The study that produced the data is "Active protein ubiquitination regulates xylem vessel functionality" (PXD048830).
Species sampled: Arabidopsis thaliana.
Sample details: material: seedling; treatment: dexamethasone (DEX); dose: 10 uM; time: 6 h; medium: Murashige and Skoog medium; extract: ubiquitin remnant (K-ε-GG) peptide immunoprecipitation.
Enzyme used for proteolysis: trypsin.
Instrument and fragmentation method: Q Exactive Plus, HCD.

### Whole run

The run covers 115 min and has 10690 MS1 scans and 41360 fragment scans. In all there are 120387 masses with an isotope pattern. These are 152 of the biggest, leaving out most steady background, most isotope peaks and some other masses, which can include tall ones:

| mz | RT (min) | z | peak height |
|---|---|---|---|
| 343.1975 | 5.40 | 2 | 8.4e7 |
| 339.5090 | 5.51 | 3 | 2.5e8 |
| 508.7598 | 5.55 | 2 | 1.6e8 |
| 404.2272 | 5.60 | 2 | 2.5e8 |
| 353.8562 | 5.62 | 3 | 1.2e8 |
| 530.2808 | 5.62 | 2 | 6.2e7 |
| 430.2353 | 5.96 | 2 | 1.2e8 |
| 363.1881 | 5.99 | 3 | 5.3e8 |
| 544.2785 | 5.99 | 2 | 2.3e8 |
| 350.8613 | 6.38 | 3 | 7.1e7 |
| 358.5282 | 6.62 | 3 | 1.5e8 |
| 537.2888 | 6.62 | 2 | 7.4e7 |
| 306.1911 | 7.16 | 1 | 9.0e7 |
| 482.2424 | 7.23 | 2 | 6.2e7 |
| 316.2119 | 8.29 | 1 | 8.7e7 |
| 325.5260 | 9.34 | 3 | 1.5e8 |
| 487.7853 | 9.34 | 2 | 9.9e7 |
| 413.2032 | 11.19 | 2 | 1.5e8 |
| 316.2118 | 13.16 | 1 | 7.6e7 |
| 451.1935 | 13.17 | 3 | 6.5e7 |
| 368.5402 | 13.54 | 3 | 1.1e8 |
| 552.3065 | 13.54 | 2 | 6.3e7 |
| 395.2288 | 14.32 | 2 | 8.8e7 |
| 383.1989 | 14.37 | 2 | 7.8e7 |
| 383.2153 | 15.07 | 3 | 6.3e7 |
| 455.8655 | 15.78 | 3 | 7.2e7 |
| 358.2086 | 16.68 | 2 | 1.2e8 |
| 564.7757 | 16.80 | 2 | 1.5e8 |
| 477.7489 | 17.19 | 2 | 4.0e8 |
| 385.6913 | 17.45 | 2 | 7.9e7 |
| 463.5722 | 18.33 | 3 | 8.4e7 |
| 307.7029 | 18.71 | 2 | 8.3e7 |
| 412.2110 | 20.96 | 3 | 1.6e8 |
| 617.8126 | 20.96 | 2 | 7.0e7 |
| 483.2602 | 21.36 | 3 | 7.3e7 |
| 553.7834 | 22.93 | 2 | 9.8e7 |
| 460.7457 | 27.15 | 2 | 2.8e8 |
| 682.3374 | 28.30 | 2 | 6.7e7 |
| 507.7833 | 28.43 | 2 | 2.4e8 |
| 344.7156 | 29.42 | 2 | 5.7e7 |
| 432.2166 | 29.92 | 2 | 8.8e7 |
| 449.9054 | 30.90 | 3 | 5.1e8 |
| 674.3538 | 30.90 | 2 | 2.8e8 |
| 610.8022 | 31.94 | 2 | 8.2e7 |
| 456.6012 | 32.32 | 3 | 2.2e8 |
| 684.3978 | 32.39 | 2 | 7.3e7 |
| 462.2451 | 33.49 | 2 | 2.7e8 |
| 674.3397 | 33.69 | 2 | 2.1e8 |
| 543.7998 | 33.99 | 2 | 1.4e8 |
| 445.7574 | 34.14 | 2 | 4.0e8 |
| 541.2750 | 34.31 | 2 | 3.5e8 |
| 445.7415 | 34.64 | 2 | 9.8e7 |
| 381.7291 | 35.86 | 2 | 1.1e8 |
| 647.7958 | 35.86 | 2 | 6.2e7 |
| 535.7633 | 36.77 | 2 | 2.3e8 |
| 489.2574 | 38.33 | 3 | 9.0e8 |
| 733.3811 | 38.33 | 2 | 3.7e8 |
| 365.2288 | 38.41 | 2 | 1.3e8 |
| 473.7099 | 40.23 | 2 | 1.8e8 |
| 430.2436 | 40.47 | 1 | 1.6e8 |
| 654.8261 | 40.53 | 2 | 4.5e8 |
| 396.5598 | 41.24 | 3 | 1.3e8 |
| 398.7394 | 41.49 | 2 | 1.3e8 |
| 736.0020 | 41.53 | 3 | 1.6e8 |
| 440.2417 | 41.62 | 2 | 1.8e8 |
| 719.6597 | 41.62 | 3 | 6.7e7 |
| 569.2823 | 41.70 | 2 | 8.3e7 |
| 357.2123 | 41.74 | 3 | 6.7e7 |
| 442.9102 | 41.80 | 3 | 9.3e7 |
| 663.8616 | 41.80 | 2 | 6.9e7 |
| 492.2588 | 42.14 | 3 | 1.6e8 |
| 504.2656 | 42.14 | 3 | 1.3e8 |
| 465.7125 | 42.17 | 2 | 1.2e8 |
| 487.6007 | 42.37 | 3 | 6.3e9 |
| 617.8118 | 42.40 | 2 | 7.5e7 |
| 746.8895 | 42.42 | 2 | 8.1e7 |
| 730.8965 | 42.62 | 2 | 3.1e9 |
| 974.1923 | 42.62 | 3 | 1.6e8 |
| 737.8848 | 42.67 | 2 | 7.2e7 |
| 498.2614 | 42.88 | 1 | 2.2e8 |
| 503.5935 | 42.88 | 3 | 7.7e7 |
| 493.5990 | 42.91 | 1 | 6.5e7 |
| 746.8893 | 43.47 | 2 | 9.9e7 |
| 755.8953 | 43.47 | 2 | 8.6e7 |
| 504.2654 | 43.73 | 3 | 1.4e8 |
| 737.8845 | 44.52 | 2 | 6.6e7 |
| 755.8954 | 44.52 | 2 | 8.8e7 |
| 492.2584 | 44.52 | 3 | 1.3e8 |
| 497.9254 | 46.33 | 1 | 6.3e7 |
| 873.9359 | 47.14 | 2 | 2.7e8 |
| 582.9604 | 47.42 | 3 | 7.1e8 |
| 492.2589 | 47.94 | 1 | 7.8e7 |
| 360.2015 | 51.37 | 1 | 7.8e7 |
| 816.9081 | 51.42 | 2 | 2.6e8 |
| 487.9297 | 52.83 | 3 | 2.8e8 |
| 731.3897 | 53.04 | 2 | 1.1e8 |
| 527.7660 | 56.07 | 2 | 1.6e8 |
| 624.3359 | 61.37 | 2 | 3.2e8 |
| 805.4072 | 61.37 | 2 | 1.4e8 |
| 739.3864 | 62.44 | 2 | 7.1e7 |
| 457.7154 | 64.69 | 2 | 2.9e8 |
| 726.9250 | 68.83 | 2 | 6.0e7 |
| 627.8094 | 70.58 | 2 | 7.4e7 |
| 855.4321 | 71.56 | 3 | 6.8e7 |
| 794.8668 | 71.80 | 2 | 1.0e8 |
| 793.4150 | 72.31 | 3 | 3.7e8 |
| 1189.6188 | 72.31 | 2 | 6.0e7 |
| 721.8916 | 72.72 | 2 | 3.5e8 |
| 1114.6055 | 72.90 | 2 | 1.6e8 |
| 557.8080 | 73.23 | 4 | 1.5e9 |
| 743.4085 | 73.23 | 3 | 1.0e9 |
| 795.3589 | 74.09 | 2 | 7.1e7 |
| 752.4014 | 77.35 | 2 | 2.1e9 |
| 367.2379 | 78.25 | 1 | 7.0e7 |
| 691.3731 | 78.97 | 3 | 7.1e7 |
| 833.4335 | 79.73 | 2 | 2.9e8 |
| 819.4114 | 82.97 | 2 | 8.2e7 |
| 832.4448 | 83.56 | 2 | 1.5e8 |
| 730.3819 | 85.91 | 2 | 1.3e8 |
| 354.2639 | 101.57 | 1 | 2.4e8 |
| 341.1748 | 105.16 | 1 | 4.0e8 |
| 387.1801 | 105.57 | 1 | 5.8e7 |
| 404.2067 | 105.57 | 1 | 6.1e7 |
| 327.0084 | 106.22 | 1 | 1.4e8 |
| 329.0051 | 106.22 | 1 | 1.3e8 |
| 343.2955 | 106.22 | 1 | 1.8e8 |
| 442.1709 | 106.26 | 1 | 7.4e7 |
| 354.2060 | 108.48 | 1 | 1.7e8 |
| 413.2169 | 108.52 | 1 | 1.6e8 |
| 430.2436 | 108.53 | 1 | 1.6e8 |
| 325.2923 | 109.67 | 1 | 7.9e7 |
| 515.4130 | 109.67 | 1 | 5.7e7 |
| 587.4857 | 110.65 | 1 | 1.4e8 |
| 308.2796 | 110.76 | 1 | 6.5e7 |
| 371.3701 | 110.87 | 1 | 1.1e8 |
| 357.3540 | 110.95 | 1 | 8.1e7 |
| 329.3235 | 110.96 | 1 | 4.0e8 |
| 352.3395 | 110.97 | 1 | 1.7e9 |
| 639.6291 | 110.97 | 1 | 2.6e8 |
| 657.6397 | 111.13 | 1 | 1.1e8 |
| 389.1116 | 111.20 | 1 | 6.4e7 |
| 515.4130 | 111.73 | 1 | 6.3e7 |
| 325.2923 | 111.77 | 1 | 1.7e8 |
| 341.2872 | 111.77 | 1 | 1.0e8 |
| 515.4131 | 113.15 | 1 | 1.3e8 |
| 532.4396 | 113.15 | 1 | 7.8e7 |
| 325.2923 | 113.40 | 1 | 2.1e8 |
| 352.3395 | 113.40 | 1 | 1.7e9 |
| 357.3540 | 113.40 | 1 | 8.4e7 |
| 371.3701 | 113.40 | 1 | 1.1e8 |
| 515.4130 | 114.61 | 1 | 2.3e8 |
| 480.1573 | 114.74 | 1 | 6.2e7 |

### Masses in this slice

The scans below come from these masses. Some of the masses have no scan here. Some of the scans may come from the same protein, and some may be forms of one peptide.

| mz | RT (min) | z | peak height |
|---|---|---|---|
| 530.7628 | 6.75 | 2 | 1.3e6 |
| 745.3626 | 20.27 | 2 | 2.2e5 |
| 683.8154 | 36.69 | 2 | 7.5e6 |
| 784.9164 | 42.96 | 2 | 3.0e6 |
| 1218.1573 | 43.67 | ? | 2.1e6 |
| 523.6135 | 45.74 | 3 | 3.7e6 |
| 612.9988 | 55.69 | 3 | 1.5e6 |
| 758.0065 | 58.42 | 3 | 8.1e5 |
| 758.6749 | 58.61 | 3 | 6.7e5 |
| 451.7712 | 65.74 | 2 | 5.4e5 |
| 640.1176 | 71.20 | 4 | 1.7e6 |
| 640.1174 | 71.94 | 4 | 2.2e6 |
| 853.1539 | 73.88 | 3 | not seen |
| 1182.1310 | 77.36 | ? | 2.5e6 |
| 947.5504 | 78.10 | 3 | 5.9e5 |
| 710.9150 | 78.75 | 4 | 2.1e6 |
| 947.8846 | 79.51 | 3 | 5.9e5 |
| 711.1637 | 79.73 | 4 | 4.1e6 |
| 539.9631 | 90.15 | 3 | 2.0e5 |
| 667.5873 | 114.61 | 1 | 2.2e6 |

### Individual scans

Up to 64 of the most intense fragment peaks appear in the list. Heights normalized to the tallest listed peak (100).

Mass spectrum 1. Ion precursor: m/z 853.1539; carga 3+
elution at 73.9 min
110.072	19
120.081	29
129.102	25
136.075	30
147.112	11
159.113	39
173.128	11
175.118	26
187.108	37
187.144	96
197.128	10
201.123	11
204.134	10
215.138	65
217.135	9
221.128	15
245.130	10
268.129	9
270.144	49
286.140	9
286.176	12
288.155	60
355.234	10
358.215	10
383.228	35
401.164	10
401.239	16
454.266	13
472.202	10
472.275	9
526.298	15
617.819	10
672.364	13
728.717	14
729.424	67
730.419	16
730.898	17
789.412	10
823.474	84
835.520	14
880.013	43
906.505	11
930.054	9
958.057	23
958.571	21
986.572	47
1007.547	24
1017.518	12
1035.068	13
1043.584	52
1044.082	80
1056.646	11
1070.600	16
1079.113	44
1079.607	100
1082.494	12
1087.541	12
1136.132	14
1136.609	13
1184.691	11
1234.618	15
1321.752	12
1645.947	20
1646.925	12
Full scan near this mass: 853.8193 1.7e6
Fragment annotation: 147.11 -> y1 +K; 204.13 -> y2 +G; 729.42 -> y6; 1056.65 -> y9 +TLL; 1184.69 -> y10 +Q; 1321.75 -> y11 +H; 1645.95 -> y14 +PNI; 823.47 -> y14^2; 880.01 -> y15^2 +L; 958.06 -> y17^2 +GV; 986.57 -> y18^2 +G; 1043.58 -> y19^2 +N; 1079.11 -> y20^2 +A; 187.11 -> b2 +SV; 288.16 -> b3 +T; 401.24 -> b4 +I; 472.28 -> b5 +A; 129.10 -> y1-H2O; 286.18 -> y3-NH3; 1035.07 -> y19-NH3^2; 1070.60 -> y20-NH3^2; 270.14 -> b3-H2O; 383.23 -> b4-H2O; 454.27 -> b5-H2O; 906.51 -> b18-NH3^2; 159.11 -> a2; 173.13 -> internal-VT-CO; 187.14 -> internal-TI-CO; 197.13 -> internal-TI-H2O; 201.12 -> internal-VT; 215.14 -> internal-TI; 526.30 -> internal-PSK[GG]V; 110.07 -> immonium H; 1044.08 -> y19^2 13C; 1079.61 -> y20^2 13C
Best hit: SVTIANGGVLPNIHQTLLPSK[GG]VGK
Assignment confidence: 99%
From: Probable histone H2AXa (At1g08880, O04848) (or a close relative)

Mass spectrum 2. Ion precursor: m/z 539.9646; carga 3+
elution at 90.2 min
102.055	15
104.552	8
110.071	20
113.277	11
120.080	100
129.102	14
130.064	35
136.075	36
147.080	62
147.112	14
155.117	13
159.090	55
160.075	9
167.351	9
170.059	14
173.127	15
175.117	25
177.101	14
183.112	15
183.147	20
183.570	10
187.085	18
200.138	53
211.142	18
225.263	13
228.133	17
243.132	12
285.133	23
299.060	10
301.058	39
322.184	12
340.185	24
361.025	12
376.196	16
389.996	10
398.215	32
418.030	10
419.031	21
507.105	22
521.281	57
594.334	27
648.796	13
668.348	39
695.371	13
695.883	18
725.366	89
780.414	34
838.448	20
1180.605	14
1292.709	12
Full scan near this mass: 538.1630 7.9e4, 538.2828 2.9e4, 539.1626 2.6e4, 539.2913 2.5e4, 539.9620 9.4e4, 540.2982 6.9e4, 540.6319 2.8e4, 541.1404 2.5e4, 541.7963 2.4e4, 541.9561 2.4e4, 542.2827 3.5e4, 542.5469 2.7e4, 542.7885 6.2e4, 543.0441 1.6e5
Fragment annotation: 175.12 -> y1 +R; 322.18 -> y2 +F; 521.28 -> y5 +GAA; 668.35 -> y6 +F; 725.37 -> y7 +G; 838.45 -> y8 +L; 285.13 -> b2 +FH; 398.22 -> b3 +L; 594.33 -> b5 +PV; 780.41 -> b6 +W; 376.20 -> y3-NH3; 183.15 -> internal-LP-CO; 211.14 -> internal-LP; 110.07 -> immonium H; 120.08 -> immonium F; 159.09 -> immonium W
Best hit: FHLPVWLGFGAAFR
Assignment confidence: 90%
From: Phosphoenolpyruvate carboxylase 3 (PPC3, Q84VW9)

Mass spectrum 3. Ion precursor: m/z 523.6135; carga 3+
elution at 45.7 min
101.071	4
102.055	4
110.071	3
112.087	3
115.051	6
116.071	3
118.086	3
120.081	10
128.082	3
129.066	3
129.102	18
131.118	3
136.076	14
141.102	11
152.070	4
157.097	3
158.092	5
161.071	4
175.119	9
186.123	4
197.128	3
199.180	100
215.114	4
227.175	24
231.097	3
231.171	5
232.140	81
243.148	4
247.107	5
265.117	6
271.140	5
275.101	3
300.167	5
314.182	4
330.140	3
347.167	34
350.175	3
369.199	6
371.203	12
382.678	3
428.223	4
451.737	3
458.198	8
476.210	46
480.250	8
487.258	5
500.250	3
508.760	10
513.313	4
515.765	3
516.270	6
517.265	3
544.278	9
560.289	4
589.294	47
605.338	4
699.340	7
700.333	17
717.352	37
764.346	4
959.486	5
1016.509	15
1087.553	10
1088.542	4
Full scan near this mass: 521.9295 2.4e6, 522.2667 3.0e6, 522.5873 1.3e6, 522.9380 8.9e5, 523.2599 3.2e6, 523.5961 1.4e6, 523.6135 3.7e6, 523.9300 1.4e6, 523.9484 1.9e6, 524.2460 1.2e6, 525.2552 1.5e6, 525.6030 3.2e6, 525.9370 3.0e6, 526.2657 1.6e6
Fragment annotation: 175.12 -> y1 +R; 232.14 -> y2 +G; 369.20 -> y3 +H; 516.27 -> y4 +F; 764.35 -> y6 +TM[Oxidation]; 382.68 -> y6^2; 560.29 -> y8^2 +K[GG]L; 158.09 -> y1-NH3; 215.11 -> y2-NH3; 517.27 -> prec-NH3^3; 110.07 -> immonium H; 112.09 -> immonium R-NH3; 120.08 -> immonium F; 136.08 -> immonium Y
Best hit: KYGVK[GG]LTM[Oxidation]FHGR as its M+2 isotope
Assignment confidence: 90%
Next best: K[GG]YGVKLTM[Oxidation]FHGR as its M+2 isotope, probability 10%
The fragments leave the site open.
From: Phosphoenolpyruvate carboxylase 3 (PPC3, Q84VW9)

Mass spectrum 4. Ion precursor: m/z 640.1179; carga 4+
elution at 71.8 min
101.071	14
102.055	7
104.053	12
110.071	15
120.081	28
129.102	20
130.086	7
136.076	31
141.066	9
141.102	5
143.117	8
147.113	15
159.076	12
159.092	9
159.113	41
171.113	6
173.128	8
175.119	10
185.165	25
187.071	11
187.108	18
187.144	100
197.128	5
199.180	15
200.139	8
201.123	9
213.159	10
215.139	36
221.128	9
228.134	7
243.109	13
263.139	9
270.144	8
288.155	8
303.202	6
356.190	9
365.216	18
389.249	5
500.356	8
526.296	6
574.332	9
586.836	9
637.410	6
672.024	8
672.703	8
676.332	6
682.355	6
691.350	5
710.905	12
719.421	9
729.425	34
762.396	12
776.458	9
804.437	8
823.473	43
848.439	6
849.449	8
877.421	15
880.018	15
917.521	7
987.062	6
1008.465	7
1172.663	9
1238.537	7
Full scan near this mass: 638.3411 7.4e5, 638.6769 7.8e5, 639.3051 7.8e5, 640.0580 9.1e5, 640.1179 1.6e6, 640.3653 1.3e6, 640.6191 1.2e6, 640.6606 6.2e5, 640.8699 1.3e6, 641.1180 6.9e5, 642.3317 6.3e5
The same neutral mass as scan 1, at another charge, but 2 min earlier. Shared peaks include that scan's b2, b3, y1, y6, y14^2 and y15^2.
Fragment annotation: 147.11 -> y1 +K; 303.20 -> y3 +VG; 729.43 -> y6 +PSK[GG]; 365.22 -> y6^2; 823.47 -> y14^2; 880.02 -> y15^2 +L; 187.11 -> b2 +SV; 288.16 -> b3 +T; 129.10 -> y1-H2O; 130.09 -> y1-NH3; 270.14 -> b3-H2O; 682.36 -> b8-H2O; 159.11 -> a2; 243.11 -> internal-ANG; 356.19 -> internal-IANG; 526.30 -> internal-PSK[GG]V; 691.35 -> internal-PNIHQT; 101.07 -> immonium Q; 110.07 -> immonium H
Best hit: SVTIANGGVLPNIHQTLLPSK[GG]VGK
Assignment confidence: 90%
From: Probable histone H2AXa (At1g08880, O04848) (or a close relative)

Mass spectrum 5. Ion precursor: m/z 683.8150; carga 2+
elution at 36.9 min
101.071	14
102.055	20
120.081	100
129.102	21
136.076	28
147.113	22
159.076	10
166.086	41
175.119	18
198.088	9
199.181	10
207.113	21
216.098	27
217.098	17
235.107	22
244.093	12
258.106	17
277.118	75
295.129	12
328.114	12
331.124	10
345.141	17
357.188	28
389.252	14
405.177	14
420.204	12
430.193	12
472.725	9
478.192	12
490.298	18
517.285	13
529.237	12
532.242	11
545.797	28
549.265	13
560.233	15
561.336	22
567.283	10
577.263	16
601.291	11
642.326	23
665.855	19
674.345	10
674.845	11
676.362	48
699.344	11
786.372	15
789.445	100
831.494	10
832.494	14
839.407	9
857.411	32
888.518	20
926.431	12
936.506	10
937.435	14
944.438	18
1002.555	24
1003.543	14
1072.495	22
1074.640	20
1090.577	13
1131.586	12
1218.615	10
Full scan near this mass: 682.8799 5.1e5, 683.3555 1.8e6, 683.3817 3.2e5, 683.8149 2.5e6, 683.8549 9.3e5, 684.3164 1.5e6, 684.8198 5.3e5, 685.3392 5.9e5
Fragment annotation: 166.09 -> y1 +F; 295.13 -> y2 +E; 357.19 -> b2 +NK[GG]; 529.24 -> b4 +GD; 642.33 -> b5 +I; 699.34 -> b6 +G; 786.37 -> b7 +S; 857.41 -> b8 +A; 944.44 -> b9 +S; 472.73 -> b9^2; 1072.50 -> b10 +Q; 277.12 -> y2-H2O; 405.18 -> y3-H2O; 839.41 -> b8-H2O; 420.20 -> b8-H2O^2; 926.43 -> b9-H2O; 198.09 -> internal-GSA-H2O; 216.10 -> internal-GSA; 345.14 -> internal-SQE; 101.07 -> immonium Q; 102.06 -> immonium E; 120.08 -> immonium F
Best hit: NK[GG]GDIGSASQEF
Assignment confidence: 99%
From: Probable histone H2AXa (At1g08880, O04848) (or a close relative)

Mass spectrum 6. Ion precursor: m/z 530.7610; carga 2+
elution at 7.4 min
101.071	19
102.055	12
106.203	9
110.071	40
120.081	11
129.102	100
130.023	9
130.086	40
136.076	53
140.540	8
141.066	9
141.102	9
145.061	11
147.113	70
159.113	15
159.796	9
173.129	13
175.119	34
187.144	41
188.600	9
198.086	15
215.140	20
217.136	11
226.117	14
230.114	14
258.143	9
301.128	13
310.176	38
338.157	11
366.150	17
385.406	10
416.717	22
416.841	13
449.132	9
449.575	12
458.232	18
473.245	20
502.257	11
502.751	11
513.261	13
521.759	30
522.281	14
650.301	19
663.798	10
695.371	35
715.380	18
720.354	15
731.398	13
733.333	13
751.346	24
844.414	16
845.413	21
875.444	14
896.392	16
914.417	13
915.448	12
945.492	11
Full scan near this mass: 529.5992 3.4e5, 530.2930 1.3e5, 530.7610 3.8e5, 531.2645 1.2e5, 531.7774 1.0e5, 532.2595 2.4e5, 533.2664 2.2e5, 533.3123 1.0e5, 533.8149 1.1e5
Fragment annotation: 147.11 -> y1 +K; 310.18 -> y2 +Y; 473.25 -> y3 +Y; 715.38 -> y4 +K[GG]; 844.41 -> y5 +E; 915.45 -> y6 +A; 458.23 -> y6^2; 145.06 -> b2 +GS; 129.10 -> y1-H2O; 130.09 -> y1-NH3; 198.09 -> b3-H2O; 896.39 -> b7-NH3; 102.06 -> immonium E; 136.08 -> immonium Y; 845.41 -> y5 13C
Best hit: GSAEK[GG]YYK as its M+1 isotope
Assignment confidence: 98%
From: Bet v I/Major latex protein domain-containing protein (At4g23680, A0A178V4S8)
Probably mixed in: GGGGHGGGITYK (2+), giving 366.15 -> b5; 650.30 -> b9; 695.37 -> y7; 751.35 -> b10; 914.42 -> b11

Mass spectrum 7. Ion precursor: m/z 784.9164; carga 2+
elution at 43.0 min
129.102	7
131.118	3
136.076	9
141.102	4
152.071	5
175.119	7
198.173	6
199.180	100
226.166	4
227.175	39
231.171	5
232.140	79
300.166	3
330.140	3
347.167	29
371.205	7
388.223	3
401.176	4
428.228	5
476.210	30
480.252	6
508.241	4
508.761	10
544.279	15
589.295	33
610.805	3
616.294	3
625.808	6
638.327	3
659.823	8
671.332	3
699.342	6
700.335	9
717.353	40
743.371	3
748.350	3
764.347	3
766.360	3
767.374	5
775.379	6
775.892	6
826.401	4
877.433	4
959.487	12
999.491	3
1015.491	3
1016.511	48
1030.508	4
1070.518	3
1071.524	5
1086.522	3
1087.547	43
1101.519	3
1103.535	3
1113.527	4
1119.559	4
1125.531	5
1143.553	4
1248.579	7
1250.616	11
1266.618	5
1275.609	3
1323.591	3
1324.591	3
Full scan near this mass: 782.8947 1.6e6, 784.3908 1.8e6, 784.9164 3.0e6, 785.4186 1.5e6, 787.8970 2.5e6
Fragment annotation: 175.12 -> y1 +R; 232.14 -> y2 +G; 764.35 -> y6; 877.43 -> y7 +L; 1119.56 -> y8 +K[GG]; 638.33 -> y10^2 +GV; 659.82 -> b10-NH3^2; 136.08 -> immonium Y
Best hit: KYGVK[GG]LTM[Oxidation]FHGR as its M+2 isotope
Assignment confidence: 75%
Next best: K[GG]YGVKLTM[Oxidation]FHGR as its M+2 isotope, probability 20%
The fragments leave the site open.
From: Phosphoenolpyruvate carboxylase 3 (PPC3, Q84VW9)

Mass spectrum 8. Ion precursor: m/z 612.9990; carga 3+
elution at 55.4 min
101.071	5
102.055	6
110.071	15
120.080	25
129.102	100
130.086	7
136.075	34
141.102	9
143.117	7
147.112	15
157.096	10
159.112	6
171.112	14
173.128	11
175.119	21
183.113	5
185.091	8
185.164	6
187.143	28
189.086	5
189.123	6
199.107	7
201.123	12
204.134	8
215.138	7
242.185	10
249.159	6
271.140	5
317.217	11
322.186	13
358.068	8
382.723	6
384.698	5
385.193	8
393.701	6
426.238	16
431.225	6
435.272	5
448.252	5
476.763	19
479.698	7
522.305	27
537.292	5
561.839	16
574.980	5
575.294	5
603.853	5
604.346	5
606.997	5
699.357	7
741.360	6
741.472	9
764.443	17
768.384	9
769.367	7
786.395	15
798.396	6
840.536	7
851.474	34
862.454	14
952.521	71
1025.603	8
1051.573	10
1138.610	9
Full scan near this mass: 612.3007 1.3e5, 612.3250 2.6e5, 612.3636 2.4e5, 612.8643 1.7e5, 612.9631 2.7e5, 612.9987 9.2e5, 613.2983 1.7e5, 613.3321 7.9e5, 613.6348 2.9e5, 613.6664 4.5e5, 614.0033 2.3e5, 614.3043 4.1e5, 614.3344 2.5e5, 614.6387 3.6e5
Fragment annotation: 175.12 -> y1 +R; 322.19 -> y2 +F; 435.27 -> y3 +L; 522.31 -> y4 +S; 764.44 -> y5 +K[GG]; 382.72 -> y5^2; 851.47 -> y6 +S; 426.24 -> y6^2; 952.52 -> y7 +T; 476.76 -> y7^2; 1051.57 -> y8 +V; 1138.61 -> y9 +S; 798.40 -> y13^2; 862.45 -> y14^2 +K; 242.19 -> b2 +IK; 699.36 -> b6; 786.40 -> b7 +S; 393.70 -> b7^2; 768.38 -> b7-H2O; 769.37 -> b7-NH3; 384.70 -> b7-H2O^2; 385.19 -> b7-NH3^2; 607.00 -> prec-H2O^3; 173.13 -> internal-VT-CO; 183.11 -> internal-VT-H2O; 189.09 -> internal-TS; 201.12 -> internal-VT; 431.23 -> internal-TSK[GG]; 120.08 -> immonium F
Best hit: IKDDLNSVTSK[GG]SLFR
Assignment confidence: 99%
From: Protein TPLATE (TPLATE, F4J8D3)

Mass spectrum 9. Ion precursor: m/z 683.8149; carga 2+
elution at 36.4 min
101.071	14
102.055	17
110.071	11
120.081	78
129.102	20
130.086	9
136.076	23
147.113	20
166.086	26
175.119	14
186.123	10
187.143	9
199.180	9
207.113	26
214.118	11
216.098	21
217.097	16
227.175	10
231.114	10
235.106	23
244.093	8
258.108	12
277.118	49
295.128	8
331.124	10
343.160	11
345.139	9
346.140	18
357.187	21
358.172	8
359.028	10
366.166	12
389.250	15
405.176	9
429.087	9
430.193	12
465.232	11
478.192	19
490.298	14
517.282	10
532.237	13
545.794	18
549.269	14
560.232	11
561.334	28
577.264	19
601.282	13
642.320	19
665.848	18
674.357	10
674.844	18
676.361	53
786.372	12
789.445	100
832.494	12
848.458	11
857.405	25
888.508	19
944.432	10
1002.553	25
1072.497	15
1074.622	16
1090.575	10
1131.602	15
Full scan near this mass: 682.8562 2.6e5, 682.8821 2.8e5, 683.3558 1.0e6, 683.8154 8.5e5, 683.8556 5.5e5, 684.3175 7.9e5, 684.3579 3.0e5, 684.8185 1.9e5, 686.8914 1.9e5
The same precursor as scan 5. The peaks in common include scan 5's b2, b5, b7, b8, b9, b10, y1 and y2.
Fragment annotation: 166.09 -> y1 +F; 295.13 -> y2 +E; 357.19 -> b2 +NK[GG]; 642.32 -> b5 +GDI; 786.37 -> b7 +GS; 857.41 -> b8 +A; 944.43 -> b9 +S; 1072.50 -> b10 +Q; 601.28 -> b11^2 +E; 277.12 -> y2-H2O; 405.18 -> y3-H2O; 216.10 -> internal-GSA; 343.16 -> internal-GDIG; 345.14 -> internal-SQE; 101.07 -> immonium Q; 102.06 -> immonium E; 120.08 -> immonium F
Best hit: NK[GG]GDIGSASQEF
Assignment confidence: 99%
From: Probable histone H2AXa (At1g08880, O04848) (or a close relative)

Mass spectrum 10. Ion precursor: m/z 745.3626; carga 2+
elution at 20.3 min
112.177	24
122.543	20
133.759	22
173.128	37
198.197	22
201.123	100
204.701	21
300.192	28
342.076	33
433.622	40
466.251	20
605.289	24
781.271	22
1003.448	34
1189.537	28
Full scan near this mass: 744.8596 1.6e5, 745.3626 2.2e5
Fragment annotation: 1003.45 -> y8; 1189.54 -> y10 +AD; 201.12 -> b2 +SL; 300.19 -> b3 +V; 173.13 -> a2
Best hit: SLVADM[Oxidation]GNHVSK[GG]T as its M+1 isotope
Assignment confidence: 60%
From: Bet v I/Major latex protein domain-containing protein (At4g23680, A0A178V4S8), if the peptide is right

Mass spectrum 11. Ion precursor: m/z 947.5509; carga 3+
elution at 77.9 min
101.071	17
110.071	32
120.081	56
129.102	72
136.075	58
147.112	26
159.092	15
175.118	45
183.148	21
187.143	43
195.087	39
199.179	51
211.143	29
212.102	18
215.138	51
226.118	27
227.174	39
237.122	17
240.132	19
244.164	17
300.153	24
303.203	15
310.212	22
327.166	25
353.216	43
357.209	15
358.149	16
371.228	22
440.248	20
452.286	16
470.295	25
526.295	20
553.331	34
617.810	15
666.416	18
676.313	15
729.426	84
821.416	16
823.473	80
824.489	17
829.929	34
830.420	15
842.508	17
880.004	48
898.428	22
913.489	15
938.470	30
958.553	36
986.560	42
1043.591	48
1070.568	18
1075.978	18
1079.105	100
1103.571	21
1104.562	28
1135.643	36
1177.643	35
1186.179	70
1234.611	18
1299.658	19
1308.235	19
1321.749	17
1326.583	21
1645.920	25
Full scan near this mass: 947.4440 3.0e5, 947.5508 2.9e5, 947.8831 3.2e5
Compared with scan 4, this peptide measures about 283.19 Da heavier. Recurring here: scan 4's y1, y3, y6, y14^2 and y15^2. Shifted by that mass: scan 4's b2 to 470.30 (b5 here).
Fragment annotation: 147.11 -> y1 +K; 303.20 -> y3 +VG; 729.43 -> y6 +PSK[GG]; 842.51 -> y7 +L; 1321.75 -> y11; 1645.92 -> y14 +PNI; 823.47 -> y14^2; 880.00 -> y15^2 +L; 986.56 -> y18^2 +GGV; 1043.59 -> y19^2 +N; 1079.11 -> y20^2 +A; 1135.64 -> y21^2 +I; 1186.18 -> y22^2 +T; 227.17 -> b2 +LL; 371.23 -> b4 +GS; 470.30 -> b5 +V; 129.10 -> y1-H2O; 824.49 -> y7-H2O; 1177.64 -> y22-NH3^2; 353.22 -> b4-H2O; 452.29 -> b5-H2O; 553.33 -> b6-H2O; 666.42 -> b7-H2O; 199.18 -> a2; 183.15 -> internal-LP-CO; 187.14 -> internal-TI-CO; 211.14 -> internal-LP; 212.10 -> internal-PN; 215.14 -> internal-TI; 310.21 -> internal-VLP; 357.21 -> internal-LGSV; 526.30 -> internal-PSK[GG]V; 101.07 -> immonium Q; 110.07 -> immonium H
Best hit: LLGSVTIANGGVLPNIHQTLLPSK[GG]VGK
Assignment confidence: 99%
From: Probable histone H2AXa (At1g08880, O04848) (or a close relative)

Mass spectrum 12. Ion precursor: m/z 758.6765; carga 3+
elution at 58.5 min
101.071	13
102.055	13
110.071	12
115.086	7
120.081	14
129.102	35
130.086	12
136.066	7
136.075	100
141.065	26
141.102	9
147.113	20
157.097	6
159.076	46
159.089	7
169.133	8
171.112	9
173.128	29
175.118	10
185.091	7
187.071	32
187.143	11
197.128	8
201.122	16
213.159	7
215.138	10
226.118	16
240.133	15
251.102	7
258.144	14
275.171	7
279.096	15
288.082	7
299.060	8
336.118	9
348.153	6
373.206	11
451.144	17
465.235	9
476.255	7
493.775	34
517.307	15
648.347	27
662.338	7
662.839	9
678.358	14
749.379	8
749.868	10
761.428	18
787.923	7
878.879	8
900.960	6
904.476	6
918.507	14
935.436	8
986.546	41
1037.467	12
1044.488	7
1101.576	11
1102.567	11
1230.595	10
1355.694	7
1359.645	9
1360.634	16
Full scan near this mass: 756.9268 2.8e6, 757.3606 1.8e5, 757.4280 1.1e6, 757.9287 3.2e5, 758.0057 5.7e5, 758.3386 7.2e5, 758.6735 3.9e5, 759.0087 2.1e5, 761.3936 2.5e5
Fragment annotation: 147.11 -> y1 +K; 275.17 -> y2 +Q; 517.31 -> y3 +K[GG]; 648.35 -> y4 +M; 761.43 -> y5 +I; 986.55 -> y7 +PQ; 493.78 -> y7^2; 1101.58 -> y8 +D; 1230.60 -> y9 +E; 1359.65 -> y10 +E; 187.07 -> b2 +GE; 129.10 -> y1-H2O; 130.09 -> y1-NH3; 258.14 -> y2-NH3; 159.08 -> a2; 226.12 -> internal-PQ; 251.10 -> internal-YD-CO; 279.10 -> internal-YD; 288.08 -> internal-DGD; 336.12 -> internal-YDG; 451.14 -> internal-YDGD; 101.07 -> immonium Q; 102.06 -> immonium E; 136.08 -> immonium Y
Best hit: GEYDGDYIEEDPQIMK[GG]QK as its M+2 isotope
Assignment confidence: 99%
From: Protein TPLATE (TPLATE, F4J8D3)

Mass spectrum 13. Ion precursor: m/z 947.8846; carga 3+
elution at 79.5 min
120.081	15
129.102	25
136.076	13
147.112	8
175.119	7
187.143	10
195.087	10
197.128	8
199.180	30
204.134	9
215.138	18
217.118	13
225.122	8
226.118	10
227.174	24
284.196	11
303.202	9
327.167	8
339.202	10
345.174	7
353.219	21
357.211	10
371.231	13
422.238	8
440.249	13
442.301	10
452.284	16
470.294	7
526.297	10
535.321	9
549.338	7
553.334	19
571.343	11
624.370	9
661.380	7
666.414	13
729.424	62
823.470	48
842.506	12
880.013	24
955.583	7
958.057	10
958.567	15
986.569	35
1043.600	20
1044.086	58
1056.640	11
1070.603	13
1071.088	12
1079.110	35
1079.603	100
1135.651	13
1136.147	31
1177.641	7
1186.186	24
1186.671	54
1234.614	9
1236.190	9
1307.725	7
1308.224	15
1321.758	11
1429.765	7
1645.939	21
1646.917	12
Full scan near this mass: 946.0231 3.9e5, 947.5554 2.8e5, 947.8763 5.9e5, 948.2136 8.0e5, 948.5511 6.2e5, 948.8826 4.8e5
Relative to scan 11, the neutral mass is about 1.00 Da heavier. Recurring here: that scan's y3, y6, y7, y11, y14, y14^2, y15^2 and y18^2. Moved by the same mass, divided by the ion's charge: that scan's y19^2 to 1044.09, y20^2 to 1079.60, y21^2 to 1136.15, y22^2 to 1186.67.
Fragment annotation: 147.11 -> y1 +K; 204.13 -> y2 +G; 303.20 -> y3 +V; 729.42 -> y6 +PSK[GG]; 842.51 -> y7 +L; 955.58 -> y8 +L; 1056.64 -> y9 +T; 1321.76 -> y11 +HQ; 661.38 -> y11^2; 1645.94 -> y14 +PNI; 823.47 -> y14^2; 880.01 -> y15^2 +L; 958.06 -> y17^2 +GV; 986.57 -> y18^2 +G; 1044.09 -> y19^2 +N[Deamidated]; 1079.60 -> y20^2 +A; 1136.15 -> y21^2 +I; 1186.67 -> y22^2 +T; 1236.19 -> y23^2 +V; 1308.22 -> y25^2 +GS; 227.17 -> b2 +LL; 284.20 -> b3 +G; 371.23 -> b4 +S; 470.29 -> b5 +V; 571.34 -> b6 +T; 129.10 -> y1-H2O; 1070.60 -> y20-H2O^2; 1071.09 -> y20-NH3^2; 353.22 -> b4-H2O; 452.28 -> b5-H2O; 553.33 -> b6-H2O; 666.41 -> b7-H2O; 199.18 -> a2; 442.30 -> a5; 187.14 -> internal-TI-CO; 197.13 -> internal-TI-H2O; 215.14 -> internal-TI; 345.17 -> internal-GSVT; 357.21 -> internal-LGSV; 526.30 -> internal-PSK[GG]V; 958.57 -> y17^2 13C
Best hit: LLGSVTIAN[Deamidated]GGVLPNIHQTLLPSK[GG]VGK
Assignment confidence: 75%
Next best: LLGSVTIANGGVLPNIHQTLLPSK[GG]VGK as its M+1 isotope, probability 10%
The 1 Da shift has two readings: isotope or deamidation.
From: Probable histone H2AXa (At1g08880, O04848) (or a close relative)

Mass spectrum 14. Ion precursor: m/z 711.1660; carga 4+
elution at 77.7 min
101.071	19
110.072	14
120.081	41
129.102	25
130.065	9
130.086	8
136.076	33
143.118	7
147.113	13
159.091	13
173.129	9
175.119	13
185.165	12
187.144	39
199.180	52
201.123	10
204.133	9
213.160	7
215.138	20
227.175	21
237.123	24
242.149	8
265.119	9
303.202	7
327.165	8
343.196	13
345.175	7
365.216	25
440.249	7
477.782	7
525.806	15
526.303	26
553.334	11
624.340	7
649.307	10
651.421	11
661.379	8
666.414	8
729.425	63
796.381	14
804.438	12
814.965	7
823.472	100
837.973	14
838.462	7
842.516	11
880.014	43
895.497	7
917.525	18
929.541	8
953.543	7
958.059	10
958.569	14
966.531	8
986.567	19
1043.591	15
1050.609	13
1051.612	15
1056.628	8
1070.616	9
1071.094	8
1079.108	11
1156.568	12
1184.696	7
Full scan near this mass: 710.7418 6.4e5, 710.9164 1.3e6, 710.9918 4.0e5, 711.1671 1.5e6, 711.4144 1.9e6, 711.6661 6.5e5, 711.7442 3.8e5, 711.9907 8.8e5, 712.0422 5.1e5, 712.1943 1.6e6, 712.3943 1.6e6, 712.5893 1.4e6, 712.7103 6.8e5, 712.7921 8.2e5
Fragment annotation: 147.11 -> y1 +K; 204.13 -> y2 +G; 303.20 -> y3 +V; 729.43 -> y6 +PSK[GG]; 365.22 -> y6^2; 842.52 -> y7 +L; 1056.63 -> y9 +TL; 1184.70 -> y10 +Q; 661.38 -> y11^2 +H; 823.47 -> y14^2 +PNI; 880.01 -> y15^2 +L; 929.54 -> y16^2 +V; 958.06 -> y17^2 +G; 986.57 -> y18^2 +G; 1043.59 -> y19^2 +N; 1079.11 -> y20^2 +A; 227.18 -> b2 +LL; 129.10 -> y1-H2O; 130.09 -> y1-NH3; 814.97 -> y14-NH3^2; 553.33 -> b6-H2O; 666.41 -> b7-H2O; 966.53 -> b11-NH3; 199.18 -> a2; 173.13 -> internal-VT-CO; 185.17 -> internal-VL-CO; 187.14 -> internal-TI-CO; 201.12 -> internal-VT; 213.16 -> internal-VL; 215.14 -> internal-TI; 343.20 -> internal-QTL; 345.18 -> internal-GSVT; 101.07 -> immonium Q; 110.07 -> immonium H
Best hit: LLGSVTIANGGVLPNIHQTLLPSK[GG]VGK as its M+1 isotope
Assignment confidence: 99%
From: Probable histone H2AXa (At1g08880, O04848) (or a close relative)

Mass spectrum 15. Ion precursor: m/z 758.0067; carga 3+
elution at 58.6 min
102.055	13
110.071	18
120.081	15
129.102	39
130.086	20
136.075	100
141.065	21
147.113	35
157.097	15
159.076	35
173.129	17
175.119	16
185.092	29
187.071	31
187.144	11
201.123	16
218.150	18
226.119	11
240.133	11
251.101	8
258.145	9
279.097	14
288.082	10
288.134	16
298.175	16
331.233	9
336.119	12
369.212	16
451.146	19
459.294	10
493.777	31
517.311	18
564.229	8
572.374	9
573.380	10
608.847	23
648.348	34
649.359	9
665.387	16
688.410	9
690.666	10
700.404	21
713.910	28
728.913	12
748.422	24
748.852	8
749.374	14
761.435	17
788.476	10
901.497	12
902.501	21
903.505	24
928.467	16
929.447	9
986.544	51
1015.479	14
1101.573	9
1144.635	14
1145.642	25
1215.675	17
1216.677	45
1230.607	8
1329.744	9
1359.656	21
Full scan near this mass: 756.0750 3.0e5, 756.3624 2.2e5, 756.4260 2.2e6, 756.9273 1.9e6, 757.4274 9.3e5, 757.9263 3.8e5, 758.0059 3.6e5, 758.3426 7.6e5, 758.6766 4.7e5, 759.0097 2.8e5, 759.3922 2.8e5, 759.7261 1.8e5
Fragment annotation: 147.11 -> y1 +K; 517.31 -> y3 +K[GG]Q; 648.35 -> y4 +M; 761.44 -> y5 +I; 986.54 -> y7 +PQ; 493.78 -> y7^2; 1101.57 -> y8 +D; 1230.61 -> y9 +E; 1359.66 -> y10 +E; 187.07 -> b2 +GE; 129.10 -> y1-H2O; 130.09 -> y1-NH3; 258.15 -> y2-NH3; 159.08 -> a2; 288.08 -> internal-DGD; 336.12 -> internal-YDG; 451.15 -> internal-YDGD; 102.06 -> immonium E; 136.08 -> immonium Y
Best hit: GEYDGDYIEEDPQIMK[GG]QK
Assignment confidence: 99%
From: Protein TPLATE (TPLATE, F4J8D3)

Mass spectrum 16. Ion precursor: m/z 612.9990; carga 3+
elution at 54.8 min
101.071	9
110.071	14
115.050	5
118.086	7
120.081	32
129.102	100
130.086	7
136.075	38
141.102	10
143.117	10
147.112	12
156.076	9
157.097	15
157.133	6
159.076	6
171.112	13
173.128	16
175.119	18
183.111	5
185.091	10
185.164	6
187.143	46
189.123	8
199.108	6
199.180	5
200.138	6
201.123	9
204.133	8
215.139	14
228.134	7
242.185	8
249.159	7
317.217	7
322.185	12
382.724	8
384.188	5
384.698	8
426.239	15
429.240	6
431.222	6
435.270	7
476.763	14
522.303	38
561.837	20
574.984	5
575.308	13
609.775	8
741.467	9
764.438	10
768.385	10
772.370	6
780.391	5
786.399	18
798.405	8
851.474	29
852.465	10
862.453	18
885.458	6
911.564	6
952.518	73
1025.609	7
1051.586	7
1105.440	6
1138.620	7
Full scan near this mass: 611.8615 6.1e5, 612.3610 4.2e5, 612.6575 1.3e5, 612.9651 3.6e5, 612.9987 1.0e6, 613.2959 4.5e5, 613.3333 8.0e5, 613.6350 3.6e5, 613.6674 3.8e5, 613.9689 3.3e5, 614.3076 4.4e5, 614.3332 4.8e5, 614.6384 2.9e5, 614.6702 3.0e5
The same precursor as scan 8. The peaks in common include that scan's y6, y6^2, y7, y7^2, y8, y9, y13^2 and y14^2.
Fragment annotation: 175.12 -> y1 +R; 322.19 -> y2 +F; 435.27 -> y3 +L; 522.30 -> y4 +S; 764.44 -> y5 +K[GG]; 382.72 -> y5^2; 851.47 -> y6 +S; 426.24 -> y6^2; 952.52 -> y7 +T; 476.76 -> y7^2; 1051.59 -> y8 +V; 1138.62 -> y9 +S; 798.41 -> y13^2; 862.45 -> y14^2 +K; 242.19 -> b2 +IK; 786.40 -> b7; 885.46 -> b8 +V; 768.39 -> b7-H2O; 384.70 -> b7-H2O^2; 431.22 -> internal-TSK[GG]; 120.08 -> immonium F
Best hit: IKDDLNSVTSK[GG]SLFR
Assignment confidence: 99%
From: Protein TPLATE (TPLATE, F4J8D3)

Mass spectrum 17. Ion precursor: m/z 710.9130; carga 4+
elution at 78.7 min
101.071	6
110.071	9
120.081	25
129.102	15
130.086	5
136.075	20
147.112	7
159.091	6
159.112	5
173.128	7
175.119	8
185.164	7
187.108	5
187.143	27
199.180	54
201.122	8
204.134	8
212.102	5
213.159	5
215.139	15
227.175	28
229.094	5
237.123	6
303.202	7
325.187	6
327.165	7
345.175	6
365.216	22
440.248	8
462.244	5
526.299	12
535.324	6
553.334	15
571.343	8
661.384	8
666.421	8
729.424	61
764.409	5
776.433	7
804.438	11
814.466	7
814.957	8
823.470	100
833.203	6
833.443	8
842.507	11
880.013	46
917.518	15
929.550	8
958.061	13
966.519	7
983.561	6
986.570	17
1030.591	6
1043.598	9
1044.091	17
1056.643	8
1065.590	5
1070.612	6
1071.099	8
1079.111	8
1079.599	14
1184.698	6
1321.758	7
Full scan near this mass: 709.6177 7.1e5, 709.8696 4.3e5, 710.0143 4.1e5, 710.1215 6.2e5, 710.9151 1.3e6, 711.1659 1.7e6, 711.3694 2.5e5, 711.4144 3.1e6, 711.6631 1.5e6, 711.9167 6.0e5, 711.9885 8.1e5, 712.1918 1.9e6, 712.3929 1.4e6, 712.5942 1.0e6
Same neutral mass as scan 11, in a different charge state. Recurring here: that scan's y6, y7, y11, y14^2, y15^2, y18^2, y19^2 and y20^2.
Fragment annotation: 147.11 -> y1 +K; 204.13 -> y2 +G; 303.20 -> y3 +V; 729.42 -> y6 +PSK[GG]; 365.22 -> y6^2; 842.51 -> y7 +L; 1056.64 -> y9 +TL; 1184.70 -> y10 +Q; 1321.76 -> y11 +H; 661.38 -> y11^2; 823.47 -> y14^2 +PNI; 880.01 -> y15^2 +L; 929.55 -> y16^2 +V; 958.06 -> y17^2 +G; 986.57 -> y18^2 +G; 1043.60 -> y19^2 +N; 1079.11 -> y20^2 +A; 227.18 -> b2 +LL; 571.34 -> b6; 983.56 -> b11; 129.10 -> y1-H2O; 130.09 -> y1-NH3; 187.11 -> y2-NH3; 814.47 -> y14-H2O^2; 814.96 -> y14-NH3^2; 553.33 -> b6-H2O; 666.42 -> b7-H2O; 966.52 -> b11-NH3; 1065.59 -> b12-NH3; 199.18 -> a2; 173.13 -> internal-VT-CO; 185.16 -> internal-VL-CO; 187.14 -> internal-TI-CO; 201.12 -> internal-VT; 212.10 -> internal-PN; 213.16 -> internal-VL; 215.14 -> internal-TI; 229.09 -> internal-NGG; 325.19 -> internal-LPN; 345.18 -> internal-GSVT; 462.24 -> internal-PNIH; 526.30 -> internal-PSK[GG]V; 101.07 -> immonium Q; 110.07 -> immonium H; 1044.09 -> y19^2 13C
Best hit: LLGSVTIANGGVLPNIHQTLLPSK[GG]VGK
Assignment confidence: 99%
From: Probable histone H2AXa (At1g08880, O04848) (or a close relative)

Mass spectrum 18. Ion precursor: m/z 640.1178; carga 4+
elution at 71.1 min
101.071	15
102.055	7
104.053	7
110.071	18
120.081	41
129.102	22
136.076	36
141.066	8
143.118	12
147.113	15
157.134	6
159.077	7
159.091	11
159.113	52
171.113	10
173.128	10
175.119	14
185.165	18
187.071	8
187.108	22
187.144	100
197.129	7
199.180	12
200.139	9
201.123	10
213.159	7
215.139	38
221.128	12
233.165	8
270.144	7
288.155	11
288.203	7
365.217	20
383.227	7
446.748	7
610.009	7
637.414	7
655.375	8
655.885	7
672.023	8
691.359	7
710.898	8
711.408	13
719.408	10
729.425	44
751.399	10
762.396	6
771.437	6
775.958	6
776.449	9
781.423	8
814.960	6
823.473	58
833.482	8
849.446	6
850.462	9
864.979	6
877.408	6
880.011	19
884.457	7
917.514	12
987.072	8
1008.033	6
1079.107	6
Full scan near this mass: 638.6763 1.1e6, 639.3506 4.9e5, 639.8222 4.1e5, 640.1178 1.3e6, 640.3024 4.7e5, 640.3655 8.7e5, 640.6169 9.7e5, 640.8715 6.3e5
Same precursor as scan 4. Shared peaks include scan 4's b2, b3, y1, y6, y6^2, y14^2 and y15^2.
Fragment annotation: 147.11 -> y1 +K; 729.43 -> y6; 365.22 -> y6^2; 823.47 -> y14^2; 880.01 -> y15^2 +L; 1079.11 -> y20^2; 187.11 -> b2 +SV; 288.16 -> b3 +T; 129.10 -> y1-H2O; 711.41 -> y6-H2O; 814.96 -> y14-NH3^2; 270.14 -> b3-H2O; 383.23 -> b4-H2O; 781.42 -> b9-H2O; 159.11 -> a2; 101.07 -> immonium Q; 110.07 -> immonium H
Best hit: SVTIANGGVLPNIHQTLLPSK[GG]VGK
Assignment confidence: 90%
From: Probable histone H2AXa (At1g08880, O04848) (or a close relative)

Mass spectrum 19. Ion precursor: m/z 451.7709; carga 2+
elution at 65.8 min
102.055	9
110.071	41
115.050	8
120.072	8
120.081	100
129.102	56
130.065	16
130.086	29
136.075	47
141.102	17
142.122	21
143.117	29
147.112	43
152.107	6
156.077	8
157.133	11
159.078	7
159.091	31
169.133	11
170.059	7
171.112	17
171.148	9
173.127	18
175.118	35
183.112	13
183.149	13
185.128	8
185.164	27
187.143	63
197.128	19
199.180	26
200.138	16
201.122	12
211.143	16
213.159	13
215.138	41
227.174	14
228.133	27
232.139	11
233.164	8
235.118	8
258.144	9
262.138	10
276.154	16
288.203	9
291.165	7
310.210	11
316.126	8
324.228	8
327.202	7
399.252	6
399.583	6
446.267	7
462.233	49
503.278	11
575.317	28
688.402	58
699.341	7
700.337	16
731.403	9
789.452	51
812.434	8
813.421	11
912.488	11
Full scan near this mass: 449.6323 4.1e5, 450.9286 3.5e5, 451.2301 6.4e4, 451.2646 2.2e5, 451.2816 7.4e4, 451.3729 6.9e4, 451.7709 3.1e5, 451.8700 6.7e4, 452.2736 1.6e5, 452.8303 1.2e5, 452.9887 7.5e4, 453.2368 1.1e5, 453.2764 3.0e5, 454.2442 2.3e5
Fragment annotation: 147.11 -> y1 +K; 276.15 -> y2 +E; 462.23 -> y3 +W; 575.32 -> y4 +I; 688.40 -> y5 +L; 789.45 -> y6 +T; 215.14 -> b2 +IT; 129.10 -> y1-H2O; 130.09 -> y1-NH3; 258.14 -> y2-H2O; 197.13 -> b2-H2O; 310.21 -> b3-H2O; 187.14 -> a2; 102.06 -> immonium E; 159.09 -> immonium W
Best hit: ITLIWEK
Assignment confidence: 95%
From: Bet v I/Major latex protein domain-containing protein (At4g23680, A0A178V4S8)

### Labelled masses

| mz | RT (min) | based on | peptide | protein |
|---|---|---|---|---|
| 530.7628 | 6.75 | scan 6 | GSAEK[GG]YYK as its M+1 isotope | Bet v I/Major latex protein domain-containing protein (A0A178V4S8) |
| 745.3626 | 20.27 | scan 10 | SLVADM[Oxidation]GNHVSK[GG]T as its M+1 isotope (uncertain) | Bet v I/Major latex protein domain-containing protein (A0A178V4S8), if the peptide is right |
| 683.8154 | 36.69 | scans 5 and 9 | NK[GG]GDIGSASQEF | At1g08880 (or a close relative) |
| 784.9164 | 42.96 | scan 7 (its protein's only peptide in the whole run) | KYGVK[GG]LTM[Oxidation]FHGR as its M+2 isotope (site uncertain) | PPC3 (rests on one peptide) |
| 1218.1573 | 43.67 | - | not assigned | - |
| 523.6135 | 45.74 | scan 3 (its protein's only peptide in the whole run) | KYGVK[GG]LTM[Oxidation]FHGR as its M+2 isotope (site uncertain) | PPC3 (rests on one peptide) |
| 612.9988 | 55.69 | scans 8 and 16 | IKDDLNSVTSK[GG]SLFR | TPLATE |
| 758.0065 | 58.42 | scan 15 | GEYDGDYIEEDPQIMK[GG]QK | TPLATE |
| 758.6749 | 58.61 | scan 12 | GEYDGDYIEEDPQIMK[GG]QK as its M+2 isotope | TPLATE |
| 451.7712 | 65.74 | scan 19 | ITLIWEK | Bet v I/Major latex protein domain-containing protein (A0A178V4S8) |
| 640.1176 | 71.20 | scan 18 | SVTIANGGVLPNIHQTLLPSK[GG]VGK | At1g08880 (or a close relative) |
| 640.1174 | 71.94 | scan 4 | SVTIANGGVLPNIHQTLLPSK[GG]VGK | At1g08880 (or a close relative) |
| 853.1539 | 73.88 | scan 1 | SVTIANGGVLPNIHQTLLPSK[GG]VGK | At1g08880 (or a close relative) |
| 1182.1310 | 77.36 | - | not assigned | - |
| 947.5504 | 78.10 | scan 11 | LLGSVTIANGGVLPNIHQTLLPSK[GG]VGK | At1g08880 (or a close relative) |
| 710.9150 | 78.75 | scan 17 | LLGSVTIANGGVLPNIHQTLLPSK[GG]VGK | At1g08880 (or a close relative) |
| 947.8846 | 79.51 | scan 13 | LLGSVTIAN[Deamidated]GGVLPNIHQTLLPSK[GG]VGK (uncertain) | At1g08880 (or a close relative) |
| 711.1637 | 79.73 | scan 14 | LLGSVTIANGGVLPNIHQTLLPSK[GG]VGK as its M+1 isotope | At1g08880 (or a close relative) |
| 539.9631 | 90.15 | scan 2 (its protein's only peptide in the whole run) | FHLPVWLGFGAAFR | PPC3 (rests on one peptide) |
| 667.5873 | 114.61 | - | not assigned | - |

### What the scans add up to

- Scans 1, 4, 5, 9, 11, 13, 14, 17 and 18: 3 peptides of Probable histone H2AXa (At1g08880, O04848). These scans cover residues 104-142 of its 142 residues. Each could also come from a close relative.
- Scans 2, 3 and 7: 2 peptides of Phosphoenolpyruvate carboxylase 3 (PPC3, Q84VW9). These scans cover residues 627-638 and 783-796 of its 968 residues.
- Scans 6 and 19: 2 peptides of Bet v I/Major latex protein domain-containing protein (At4g23680, A0A178V4S8). These scans cover residues 15-22 and 116-122 of its 151 residues. Scan 10 may belong here too.
- Scans 8, 12, 15 and 16: 2 peptides of Protein TPLATE (TPLATE, F4J8D3). These scans cover residues 441-455 and 873-890 of its 1176 residues.